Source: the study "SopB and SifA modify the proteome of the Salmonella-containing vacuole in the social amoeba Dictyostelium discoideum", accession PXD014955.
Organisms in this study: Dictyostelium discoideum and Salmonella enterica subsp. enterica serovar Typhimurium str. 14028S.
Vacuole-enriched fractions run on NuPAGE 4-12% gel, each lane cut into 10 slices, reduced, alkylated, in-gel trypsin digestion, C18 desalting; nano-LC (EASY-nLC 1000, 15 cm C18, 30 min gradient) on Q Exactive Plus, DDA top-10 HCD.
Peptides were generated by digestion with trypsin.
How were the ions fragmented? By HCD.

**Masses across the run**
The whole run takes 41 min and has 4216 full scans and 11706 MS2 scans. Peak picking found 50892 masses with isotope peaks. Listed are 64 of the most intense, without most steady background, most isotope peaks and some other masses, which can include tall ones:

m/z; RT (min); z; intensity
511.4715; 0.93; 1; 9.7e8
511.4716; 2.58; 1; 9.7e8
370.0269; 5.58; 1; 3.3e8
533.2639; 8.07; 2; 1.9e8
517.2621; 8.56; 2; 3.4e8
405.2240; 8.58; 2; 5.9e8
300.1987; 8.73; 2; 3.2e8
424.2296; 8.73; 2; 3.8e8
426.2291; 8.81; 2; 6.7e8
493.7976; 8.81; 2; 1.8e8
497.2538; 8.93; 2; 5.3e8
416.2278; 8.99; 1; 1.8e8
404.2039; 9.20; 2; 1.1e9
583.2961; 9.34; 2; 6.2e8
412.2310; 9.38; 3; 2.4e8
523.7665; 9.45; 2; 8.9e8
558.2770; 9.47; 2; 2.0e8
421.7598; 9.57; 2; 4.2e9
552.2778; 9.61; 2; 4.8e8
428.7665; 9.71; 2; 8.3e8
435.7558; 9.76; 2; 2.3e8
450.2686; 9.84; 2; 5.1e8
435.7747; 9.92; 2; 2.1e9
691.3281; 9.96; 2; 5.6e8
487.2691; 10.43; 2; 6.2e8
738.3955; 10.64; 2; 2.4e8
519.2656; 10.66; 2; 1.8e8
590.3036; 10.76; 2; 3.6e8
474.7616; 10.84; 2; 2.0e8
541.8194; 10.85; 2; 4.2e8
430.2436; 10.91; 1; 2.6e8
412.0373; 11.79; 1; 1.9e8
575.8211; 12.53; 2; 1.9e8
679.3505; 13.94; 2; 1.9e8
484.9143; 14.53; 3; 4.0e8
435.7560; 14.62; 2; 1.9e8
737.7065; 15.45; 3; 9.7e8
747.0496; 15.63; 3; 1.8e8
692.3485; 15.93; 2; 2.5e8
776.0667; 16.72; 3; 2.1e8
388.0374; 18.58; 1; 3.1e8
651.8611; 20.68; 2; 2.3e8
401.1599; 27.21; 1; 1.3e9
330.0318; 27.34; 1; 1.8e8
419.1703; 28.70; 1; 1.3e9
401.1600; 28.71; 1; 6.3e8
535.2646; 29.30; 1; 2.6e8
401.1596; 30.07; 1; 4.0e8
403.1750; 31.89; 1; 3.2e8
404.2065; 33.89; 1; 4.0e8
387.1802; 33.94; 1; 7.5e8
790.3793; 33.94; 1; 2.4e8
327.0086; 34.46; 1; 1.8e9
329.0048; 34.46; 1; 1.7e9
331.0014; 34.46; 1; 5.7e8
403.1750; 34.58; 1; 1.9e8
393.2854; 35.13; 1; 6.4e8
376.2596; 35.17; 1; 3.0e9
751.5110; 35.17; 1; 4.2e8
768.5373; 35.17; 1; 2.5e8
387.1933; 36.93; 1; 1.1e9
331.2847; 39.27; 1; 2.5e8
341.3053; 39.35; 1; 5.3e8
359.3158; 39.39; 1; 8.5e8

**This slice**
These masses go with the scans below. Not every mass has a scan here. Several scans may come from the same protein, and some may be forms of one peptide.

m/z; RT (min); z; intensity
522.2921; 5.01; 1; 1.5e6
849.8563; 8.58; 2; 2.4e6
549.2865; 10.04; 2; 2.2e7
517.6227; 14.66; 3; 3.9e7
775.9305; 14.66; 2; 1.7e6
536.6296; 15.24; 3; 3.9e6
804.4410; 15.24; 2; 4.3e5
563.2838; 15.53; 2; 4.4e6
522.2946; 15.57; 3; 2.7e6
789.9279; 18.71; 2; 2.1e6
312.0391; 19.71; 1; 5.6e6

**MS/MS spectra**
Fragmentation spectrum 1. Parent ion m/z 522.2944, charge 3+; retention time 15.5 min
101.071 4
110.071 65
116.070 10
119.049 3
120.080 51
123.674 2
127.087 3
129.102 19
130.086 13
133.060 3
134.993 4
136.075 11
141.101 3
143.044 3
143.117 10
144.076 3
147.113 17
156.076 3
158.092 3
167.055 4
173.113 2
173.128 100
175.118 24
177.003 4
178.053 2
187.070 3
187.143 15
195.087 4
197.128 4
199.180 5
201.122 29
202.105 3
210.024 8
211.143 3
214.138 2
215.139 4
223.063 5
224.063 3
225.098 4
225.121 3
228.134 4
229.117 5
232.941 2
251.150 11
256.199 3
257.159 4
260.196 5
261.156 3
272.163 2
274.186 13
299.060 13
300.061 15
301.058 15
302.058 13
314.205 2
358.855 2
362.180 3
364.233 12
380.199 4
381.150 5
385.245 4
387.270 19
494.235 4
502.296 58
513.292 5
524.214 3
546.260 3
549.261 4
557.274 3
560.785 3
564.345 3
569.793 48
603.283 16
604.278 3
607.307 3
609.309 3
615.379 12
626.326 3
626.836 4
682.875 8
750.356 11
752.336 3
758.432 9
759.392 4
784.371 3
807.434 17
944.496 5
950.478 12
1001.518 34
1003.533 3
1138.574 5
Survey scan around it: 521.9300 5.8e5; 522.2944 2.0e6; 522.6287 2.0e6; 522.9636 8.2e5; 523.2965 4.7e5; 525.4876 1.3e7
Suggested sequence: SLIIHGADE(+14.02)IDIVR 0.90
Ion assignments: {"imm. H": 110.07, "y1-NH3+": 158.09, "a2+": 173.13, "y1+": 175.12, "int. AD": 187.07, "int. HG": 195.09, "b2+": 201.12, "int. ID": 229.12, "int. IH": 251.15, "y2-NH3+": 257.16, "y2+": 274.19, "b3+": 314.21, "int. IIH": 364.23, "int. HGAD": 381.15, "y3+": 387.27, "y4+": 502.30, "y10-H2O++": 560.79, "b5+": 564.35, "y10++": 569.79, "y5+": 615.38, "y11++": 626.33, "y12++": 682.88, "y6+": 758.43, "b8+": 807.43, "y8+": 944.50, "b9+": 950.48, "y9+": 1001.52, "y10+": 1138.57}

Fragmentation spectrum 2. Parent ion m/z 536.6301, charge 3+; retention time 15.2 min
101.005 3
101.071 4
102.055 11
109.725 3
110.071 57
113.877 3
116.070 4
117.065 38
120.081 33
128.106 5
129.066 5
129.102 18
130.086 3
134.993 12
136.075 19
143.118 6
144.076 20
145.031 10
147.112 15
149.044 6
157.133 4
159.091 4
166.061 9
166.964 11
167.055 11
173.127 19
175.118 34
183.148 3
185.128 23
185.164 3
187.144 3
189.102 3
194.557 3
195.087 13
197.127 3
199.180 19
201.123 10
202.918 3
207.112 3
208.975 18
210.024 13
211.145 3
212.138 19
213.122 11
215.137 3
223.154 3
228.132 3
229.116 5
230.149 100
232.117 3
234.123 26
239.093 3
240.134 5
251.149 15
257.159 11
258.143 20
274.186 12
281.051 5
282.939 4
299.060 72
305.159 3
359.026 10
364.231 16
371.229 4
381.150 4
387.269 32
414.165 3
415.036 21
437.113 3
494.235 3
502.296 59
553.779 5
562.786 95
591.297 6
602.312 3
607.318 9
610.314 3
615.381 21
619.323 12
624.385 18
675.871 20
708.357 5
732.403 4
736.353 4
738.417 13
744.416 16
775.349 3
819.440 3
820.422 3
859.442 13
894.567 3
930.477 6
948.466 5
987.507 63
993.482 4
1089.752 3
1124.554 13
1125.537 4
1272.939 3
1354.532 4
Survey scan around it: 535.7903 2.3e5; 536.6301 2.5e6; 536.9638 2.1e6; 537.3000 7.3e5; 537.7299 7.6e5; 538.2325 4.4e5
Relative to scan 1, the neutral mass is about 43.01 Da heavier. Recurring here: that scan's y1+, y2+, y3+, y4+ and y5+. Shifted by that mass: that scan's b9+ to 993.48, y8+ to 987.51 (y9+ here).
Suggested sequence: (+57.02)-SLIIHGADEIDIVR 0.85
Ion assignments: {"int. GA-CO": 101.07, "imm. E": 102.06, "imm. H": 110.07, "a1+": 117.07, "int. GA": 129.07, "y1+": 175.12, "int. HG": 195.09, "int. ID-CO": 201.12, "int. IH-CO": 223.15, "int. ID": 229.12, "a2+": 230.15, "b2-H2O+": 240.13, "int. IH": 251.15, "y2-NH3+": 257.16, "b2+": 258.14, "y2+": 274.19, "int. IIH": 364.23, "b3+": 371.23, "int. HGAD": 381.15, "y3+": 387.27, "y4+": 502.30, "y10-H2O++": 553.78, "y10++": 562.79, "b11-H2O++": 602.31, "y11-H2O++": 610.31, "y5+": 615.38, "y11++": 619.32, "y12++": 675.87, "y13++": 732.40, "y6+": 744.42, "y7+": 859.44, "y8+": 930.48, "y9+": 987.51, "b9+": 993.48, "y10+": 1124.55}

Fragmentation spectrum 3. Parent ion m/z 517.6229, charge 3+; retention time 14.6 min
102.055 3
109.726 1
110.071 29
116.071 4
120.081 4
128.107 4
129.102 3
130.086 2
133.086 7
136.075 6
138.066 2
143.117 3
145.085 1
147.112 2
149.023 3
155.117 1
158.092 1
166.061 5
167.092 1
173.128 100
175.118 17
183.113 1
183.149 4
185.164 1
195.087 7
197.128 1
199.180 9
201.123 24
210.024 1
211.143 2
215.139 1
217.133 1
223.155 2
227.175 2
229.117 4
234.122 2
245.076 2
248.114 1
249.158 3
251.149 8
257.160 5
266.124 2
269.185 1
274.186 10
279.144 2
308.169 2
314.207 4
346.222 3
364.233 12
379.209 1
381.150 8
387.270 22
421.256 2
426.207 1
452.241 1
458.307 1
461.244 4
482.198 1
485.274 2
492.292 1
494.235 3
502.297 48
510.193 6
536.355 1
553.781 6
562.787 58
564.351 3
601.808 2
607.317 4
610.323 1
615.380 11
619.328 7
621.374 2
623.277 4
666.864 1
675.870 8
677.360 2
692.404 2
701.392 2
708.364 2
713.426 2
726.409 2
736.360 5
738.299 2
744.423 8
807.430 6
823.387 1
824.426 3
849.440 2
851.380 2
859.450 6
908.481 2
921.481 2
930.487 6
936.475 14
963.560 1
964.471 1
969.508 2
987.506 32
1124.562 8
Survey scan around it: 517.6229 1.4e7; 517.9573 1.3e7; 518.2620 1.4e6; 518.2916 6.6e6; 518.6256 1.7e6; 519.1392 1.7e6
Relative to scan 2, the neutral mass is about 57.02 Da lighter. Recurring here: that scan's y6+, y7+, y8+, y9+, y10+, y10++, y11++ and y12++. Shifted by that mass: that scan's b2+ to 201.12, b3+ to 314.21, b9+ to 936.48.
Suggested sequence: SLIIHGADEIDIVR 0.99
Ion assignments: {"imm. E": 102.06, "imm. H": 110.07, "y1-NH3+": 158.09, "int. HG-CO": 167.09, "a2+": 173.13, "y1+": 175.12, "b2-H2O+": 183.11, "int. HG": 195.09, "int. LI-CO": 199.18, "b2+": 201.12, "int. IH-CO": 223.16, "int. LI": 227.18, "int. ID": 229.12, "int. DE": 245.08, "int. IH": 251.15, "y2-NH3+": 257.16, "int. HGA": 266.12, "y2+": 274.19, "int. IHG": 308.17, "b3+": 314.21, "int. IIH": 364.23, "int. IHGA": 379.21, "int. HGAD": 381.15, "y3+": 387.27, "int. IIHG": 421.26, "y4-NH3+": 485.27, "y4+": 502.30, "a5+": 536.36, "y10-H2O++": 553.78, "y10++": 562.79, "b5+": 564.35, "y11-H2O++": 610.32, "y5+": 615.38, "y11++": 619.33, "b6+": 621.37, "y12-H2O++": 666.86, "y12++": 675.87, "b7+": 692.40, "y6-H2O+": 726.41, "y6+": 744.42, "b8+": 807.43, "y7+": 859.45, "a9+": 908.48, "y8+": 930.49, "b9+": 936.48, "y9+": 987.51, "y10+": 1124.56}

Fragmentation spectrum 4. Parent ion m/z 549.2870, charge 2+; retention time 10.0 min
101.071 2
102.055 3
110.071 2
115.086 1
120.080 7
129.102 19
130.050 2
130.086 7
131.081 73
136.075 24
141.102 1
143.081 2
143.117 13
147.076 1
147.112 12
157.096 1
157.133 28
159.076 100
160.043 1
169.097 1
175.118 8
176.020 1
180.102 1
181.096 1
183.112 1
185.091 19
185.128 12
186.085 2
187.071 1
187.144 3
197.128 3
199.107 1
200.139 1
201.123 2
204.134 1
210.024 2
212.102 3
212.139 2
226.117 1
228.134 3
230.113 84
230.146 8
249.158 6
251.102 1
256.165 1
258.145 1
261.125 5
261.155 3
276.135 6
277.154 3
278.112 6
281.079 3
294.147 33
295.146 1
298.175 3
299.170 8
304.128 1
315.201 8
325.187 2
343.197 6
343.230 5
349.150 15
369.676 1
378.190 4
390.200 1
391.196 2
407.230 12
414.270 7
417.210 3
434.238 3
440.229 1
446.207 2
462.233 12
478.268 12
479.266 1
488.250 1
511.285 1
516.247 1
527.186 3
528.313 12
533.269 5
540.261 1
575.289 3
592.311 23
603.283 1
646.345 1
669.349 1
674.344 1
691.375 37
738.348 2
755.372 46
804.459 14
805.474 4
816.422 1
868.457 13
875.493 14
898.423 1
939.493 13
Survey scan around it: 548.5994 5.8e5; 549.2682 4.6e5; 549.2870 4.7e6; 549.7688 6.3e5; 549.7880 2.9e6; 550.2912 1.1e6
Suggested sequence: SAALYNAIM(+15.99)K 0.99
Ion assignments: {"int. AA-CO": 115.09, "y1-H2O+": 129.10, "y1-NH3+": 130.09, "a2+": 131.08, "imm. Y": 136.08, "int. AA": 143.08, "y1+": 147.11, "int. AL-CO": 157.13, "b2+": 159.08, "int. AL": 185.13, "int. NA": 186.09, "b3-H2O+": 212.10, "b3+": 230.11, "int. LY-CO": 249.16, "int. AAL": 256.17, "int. IM(+15.99)": 261.13, "y2-H2O+": 276.14, "int. LY": 277.15, "int. YN": 278.11, "y2+": 294.15, "int. NAI": 299.17, "a4+": 315.20, "b4-H2O+": 325.19, "b4+": 343.20, "y3-CH4SO+": 343.23, "int. YNA": 349.15, "y6-NH3++": 369.68, "y6++": 378.19, "y3-NH3+": 390.20, "int. LYN": 391.20, "y3+": 407.23, "y4-CH4SO+": 414.27, "int. NAIM(+15.99)": 446.21, "int. ALYN": 462.23, "y4+": 478.27, "b5-H2O+": 488.25, "y5-CH4SO+": 528.31, "y5-NH3+": 575.29, "y5+": 592.31, "y6-CH4SO+": 691.38, "y6-NH3+": 738.35, "y6+": 755.37, "y7-CH4SO+": 804.46, "y7+": 868.46, "y8-CH4SO+": 875.49, "y8+": 939.49}

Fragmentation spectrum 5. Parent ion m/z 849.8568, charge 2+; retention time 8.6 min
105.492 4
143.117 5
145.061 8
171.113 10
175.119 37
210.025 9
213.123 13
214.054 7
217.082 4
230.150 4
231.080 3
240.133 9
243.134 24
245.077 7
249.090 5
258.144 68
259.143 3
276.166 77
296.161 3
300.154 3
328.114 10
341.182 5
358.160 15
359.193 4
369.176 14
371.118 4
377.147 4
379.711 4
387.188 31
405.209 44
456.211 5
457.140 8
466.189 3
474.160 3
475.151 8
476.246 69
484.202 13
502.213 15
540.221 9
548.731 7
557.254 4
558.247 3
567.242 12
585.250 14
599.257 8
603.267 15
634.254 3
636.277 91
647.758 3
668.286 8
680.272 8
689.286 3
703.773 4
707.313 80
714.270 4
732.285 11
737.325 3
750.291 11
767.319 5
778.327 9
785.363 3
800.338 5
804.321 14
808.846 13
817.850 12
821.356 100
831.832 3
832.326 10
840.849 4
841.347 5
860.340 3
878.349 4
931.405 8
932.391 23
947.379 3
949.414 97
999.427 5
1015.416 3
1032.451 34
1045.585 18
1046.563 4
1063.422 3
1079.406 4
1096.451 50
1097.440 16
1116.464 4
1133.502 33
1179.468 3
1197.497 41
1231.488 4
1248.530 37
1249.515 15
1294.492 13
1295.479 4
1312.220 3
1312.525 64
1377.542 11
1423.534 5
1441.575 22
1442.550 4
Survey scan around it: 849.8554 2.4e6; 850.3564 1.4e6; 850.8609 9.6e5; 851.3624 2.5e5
Suggested sequence: SGLEDTM(+15.99)QNAC(+57.02)AETR 0.99
Ion assignments: {"int. GL-CO": 143.12, "b2+": 145.06, "int. GL": 171.11, "y1+": 175.12, "int. DT": 217.08, "a3+": 230.15, "int. TM(+15.99)-H2O": 231.08, "b3-H2O+": 240.13, "int. LE": 243.13, "int. ED": 245.08, "int. TM(+15.99)": 249.09, "b3+": 258.14, "y2-NH3+": 259.14, "y2+": 276.17, "int. GLE": 300.15, "int. LED": 358.16, "a4+": 359.19, "b4-H2O+": 369.18, "int. TM(+15.99)Q": 377.15, "b4+": 387.19, "y3+": 405.21, "y4+": 476.25, "b5-H2O+": 484.20, "b5+": 502.21, "y9++": 548.73, "b6-H2O+": 585.25, "y10++": 599.26, "b6+": 603.27, "y5+": 636.28, "y11-H2O++": 647.76, "y6+": 707.31, "b7-H2O+": 732.29, "b7+": 750.29, "y7+": 821.36, "precursor-H2O++": 840.85, "precursor-NH3++": 841.35, "b8-H2O+": 860.34, "b8+": 878.35, "y8-H2O+": 931.41, "y8-NH3+": 932.39, "y8+": 949.41, "y9-CH4SO+": 1032.45, "y9+": 1096.45, "y10-CH4SO+": 1133.50, "y10+": 1197.50, "y11-CH4SO+": 1248.53, "b12+": 1294.49, "y11+": 1312.53, "b13+": 1423.53, "y12+": 1441.58}

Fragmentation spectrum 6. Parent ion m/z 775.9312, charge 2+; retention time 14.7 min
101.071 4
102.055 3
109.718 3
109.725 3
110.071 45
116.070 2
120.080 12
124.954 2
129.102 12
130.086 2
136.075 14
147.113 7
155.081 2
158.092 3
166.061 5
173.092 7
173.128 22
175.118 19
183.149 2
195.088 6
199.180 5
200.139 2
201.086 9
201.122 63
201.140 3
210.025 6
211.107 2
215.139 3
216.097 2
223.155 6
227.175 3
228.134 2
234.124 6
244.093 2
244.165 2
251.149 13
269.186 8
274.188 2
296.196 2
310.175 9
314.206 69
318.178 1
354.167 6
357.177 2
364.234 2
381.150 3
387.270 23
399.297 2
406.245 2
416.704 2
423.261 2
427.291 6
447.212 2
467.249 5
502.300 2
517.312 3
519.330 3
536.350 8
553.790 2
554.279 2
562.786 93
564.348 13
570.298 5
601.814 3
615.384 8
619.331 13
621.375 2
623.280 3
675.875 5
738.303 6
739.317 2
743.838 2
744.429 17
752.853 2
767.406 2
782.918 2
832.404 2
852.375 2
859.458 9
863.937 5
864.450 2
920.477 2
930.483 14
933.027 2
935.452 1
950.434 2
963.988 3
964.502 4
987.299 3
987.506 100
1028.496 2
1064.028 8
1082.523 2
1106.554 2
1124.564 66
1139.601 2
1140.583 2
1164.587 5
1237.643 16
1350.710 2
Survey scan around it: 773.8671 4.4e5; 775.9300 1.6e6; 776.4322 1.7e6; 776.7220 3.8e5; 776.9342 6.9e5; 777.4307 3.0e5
The same neutral mass as scan 3, at another charge and at about the same time. The peaks in common include that scan's y6+, y7+, y8+, y9+, y10+, y10++, y11++ and y12++.
Suggested sequence: SLIIHGADEIDIVR 0.99
Ion assignments: {"imm. E": 102.06, "imm. H": 110.07, "y1-NH3+": 158.09, "a2+": 173.13, "y1+": 175.12, "int. HG": 195.09, "int. LI-CO": 199.18, "b2+": 201.12, "int. IH-CO": 223.16, "int. LI": 227.18, "int. GAD": 244.09, "int. IH": 251.15, "y2+": 274.19, "b3-H2O+": 296.20, "b3+": 314.21, "int. IIH": 364.23, "int. HGAD": 381.15, "y3+": 387.27, "a4+": 399.30, "b4+": 427.29, "y4+": 502.30, "a5+": 536.35, "y10-H2O++": 553.79, "y10-NH3++": 554.28, "y10++": 562.79, "b5+": 564.35, "y5+": 615.38, "y11++": 619.33, "b6+": 621.38, "y12++": 675.88, "y6+": 744.43, "precursor-NH3++": 767.41, "y7+": 859.46, "y8+": 930.48, "y9+": 987.51, "y10-H2O+": 1106.55, "y10+": 1124.56, "b11+": 1164.59, "y11+": 1237.64}

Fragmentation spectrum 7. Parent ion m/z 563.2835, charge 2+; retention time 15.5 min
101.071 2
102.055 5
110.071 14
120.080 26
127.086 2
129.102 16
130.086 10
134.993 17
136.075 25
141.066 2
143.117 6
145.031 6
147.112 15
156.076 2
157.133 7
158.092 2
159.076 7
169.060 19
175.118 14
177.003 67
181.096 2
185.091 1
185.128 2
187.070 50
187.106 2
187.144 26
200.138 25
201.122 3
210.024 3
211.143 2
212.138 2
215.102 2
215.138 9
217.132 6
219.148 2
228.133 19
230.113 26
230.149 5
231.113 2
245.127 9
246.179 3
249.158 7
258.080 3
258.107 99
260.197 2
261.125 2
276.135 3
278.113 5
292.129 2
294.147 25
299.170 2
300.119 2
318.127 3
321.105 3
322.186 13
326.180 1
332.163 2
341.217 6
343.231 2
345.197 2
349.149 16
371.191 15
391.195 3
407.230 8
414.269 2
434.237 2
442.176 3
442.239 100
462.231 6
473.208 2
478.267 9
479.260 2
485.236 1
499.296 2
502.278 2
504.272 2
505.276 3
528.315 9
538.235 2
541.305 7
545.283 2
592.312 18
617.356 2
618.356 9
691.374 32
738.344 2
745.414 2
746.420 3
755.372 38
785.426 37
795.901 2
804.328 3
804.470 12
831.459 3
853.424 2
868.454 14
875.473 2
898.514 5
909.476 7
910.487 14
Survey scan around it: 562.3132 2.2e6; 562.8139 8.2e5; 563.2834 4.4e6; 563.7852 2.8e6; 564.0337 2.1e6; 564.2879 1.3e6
Against scan 4, this peptide measures about 27.99 Da heavier. Shared peaks include scan 4's y1+, y2+, y3+, y4+, y5+, y6+ and y7+. Moved by the same mass: that scan's b2+ to 187.07, b3+ to 258.11, b4+ to 371.19.
Suggested sequence: (+27.99)-SAALYNAIM(+15.99)K 0.85
Ion assignments: {"y1-H2O+": 129.10, "y1-NH3+": 130.09, "imm. Y": 136.08, "y1+": 147.11, "a2+": 159.08, "b2-H2O+": 169.06, "b2+": 187.07, "a3+": 230.11, "y2-CH4SO+": 230.15, "b3+": 258.11, "y2-H2O+": 276.14, "y2+": 294.15, "int. NAI": 299.17, "int. AIM(+15.99)": 332.16, "y3-CH4SO+": 343.23, "int. YNA": 349.15, "b4+": 371.19, "int. LYN": 391.20, "y3+": 407.23, "y4-CH4SO+": 414.27, "int. ALYN": 462.23, "y4+": 478.27, "y5-CH4SO+": 528.32, "y5+": 592.31, "y6-CH4SO+": 691.37, "y6-NH3+": 738.34, "y6+": 755.37, "y7+": 868.45}

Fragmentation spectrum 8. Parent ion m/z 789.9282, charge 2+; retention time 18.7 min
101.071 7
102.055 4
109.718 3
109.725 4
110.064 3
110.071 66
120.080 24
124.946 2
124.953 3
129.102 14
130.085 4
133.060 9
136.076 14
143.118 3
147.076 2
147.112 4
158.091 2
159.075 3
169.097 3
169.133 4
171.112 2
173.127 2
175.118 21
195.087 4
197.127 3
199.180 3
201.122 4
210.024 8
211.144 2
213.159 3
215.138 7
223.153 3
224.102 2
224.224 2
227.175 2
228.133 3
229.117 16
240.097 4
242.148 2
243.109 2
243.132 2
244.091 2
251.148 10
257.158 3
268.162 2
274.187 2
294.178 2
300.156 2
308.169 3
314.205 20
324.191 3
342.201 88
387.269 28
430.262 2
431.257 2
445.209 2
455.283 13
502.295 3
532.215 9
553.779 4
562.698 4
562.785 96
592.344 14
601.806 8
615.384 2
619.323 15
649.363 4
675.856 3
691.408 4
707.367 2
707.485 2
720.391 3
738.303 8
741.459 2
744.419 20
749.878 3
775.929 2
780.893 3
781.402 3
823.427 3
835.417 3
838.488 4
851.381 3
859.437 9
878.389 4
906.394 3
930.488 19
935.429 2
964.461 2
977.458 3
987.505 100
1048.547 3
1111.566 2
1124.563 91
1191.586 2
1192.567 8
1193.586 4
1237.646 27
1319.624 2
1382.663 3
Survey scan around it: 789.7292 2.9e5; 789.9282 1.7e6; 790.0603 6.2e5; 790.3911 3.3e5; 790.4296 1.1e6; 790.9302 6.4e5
Compared with scan 6, the neutral mass is about 27.99 Da heavier. Shared peaks include that scan's y5+, y6+, y8+, y9+, y10+, y10++, y11+ and y11++. Moved by the same mass: scan 6's b2+ to 229.12, b3+ to 342.20, b4+ to 455.28, b5+ to 592.34, b6+ to 649.36.
Suggested sequence: (+27.99)-SLIIHGADEIDIVR 0.75; S(+27.99)LIIHGADEIDIVR 0.15
The fragments leave the site open.
Ion assignments under the best match: {"imm. E": 102.06, "imm. H": 110.07, "y1-NH3+": 158.09, "y1+": 175.12, "int. HG": 195.09, "int. LI-CO": 199.18, "a2+": 201.12, "int. IV": 213.16, "int. EI-CO": 215.14, "int. IH-CO": 223.15, "int. LI": 227.18, "b2+": 229.12, "int. EI": 243.13, "int. GAD": 244.09, "int. IH": 251.15, "y2-NH3+": 257.16, "y2+": 274.19, "int. IHG": 308.17, "a3+": 314.21, "b3-H2O+": 324.19, "b3+": 342.20, "y3+": 387.27, "b4+": 455.28, "y4+": 502.30, "y10-H2O++": 553.78, "y10++": 562.79, "b5+": 592.34, "y5+": 615.38, "y11++": 619.32, "b6+": 649.36, "b7+": 720.39, "y6+": 744.42, "precursor-NH3++": 781.40, "b8+": 835.42, "y7+": 859.44, "y8+": 930.49, "b9+": 964.46, "y9+": 987.51, "y10+": 1124.56, "b11+": 1192.57, "y11+": 1237.65}

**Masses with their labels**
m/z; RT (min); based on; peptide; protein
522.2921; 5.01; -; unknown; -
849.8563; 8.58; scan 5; SGLEDTM(+15.99)QNAC(+57.02)AETR; gluD
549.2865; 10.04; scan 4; SAALYNAIM(+15.99)K; gluD
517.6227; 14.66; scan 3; SLIIHGADEIDIVR; gluD
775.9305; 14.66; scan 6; SLIIHGADEIDIVR; gluD
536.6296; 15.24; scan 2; (+57.02)-SLIIHGADEIDIVR; gluD
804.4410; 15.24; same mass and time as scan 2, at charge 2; (+57.02)-SLIIHGADEIDIVR; gluD
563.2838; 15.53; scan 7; (+27.99)-SAALYNAIM(+15.99)K; gluD
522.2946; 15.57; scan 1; SLIIHGADE(+14.02)IDIVR; gluD
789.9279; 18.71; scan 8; (+27.99)-SLIIHGADEIDIVR (site uncertain); gluD
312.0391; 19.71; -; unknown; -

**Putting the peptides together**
- Scans 1, 2, 3, 4, 5, 6, 7 and 8: 3 peptides of Glutamate dehydrogenase, mitochondrial (gluD, Q54KB7). These scans cover residues 440-468 and 480-489 of its 502 residues.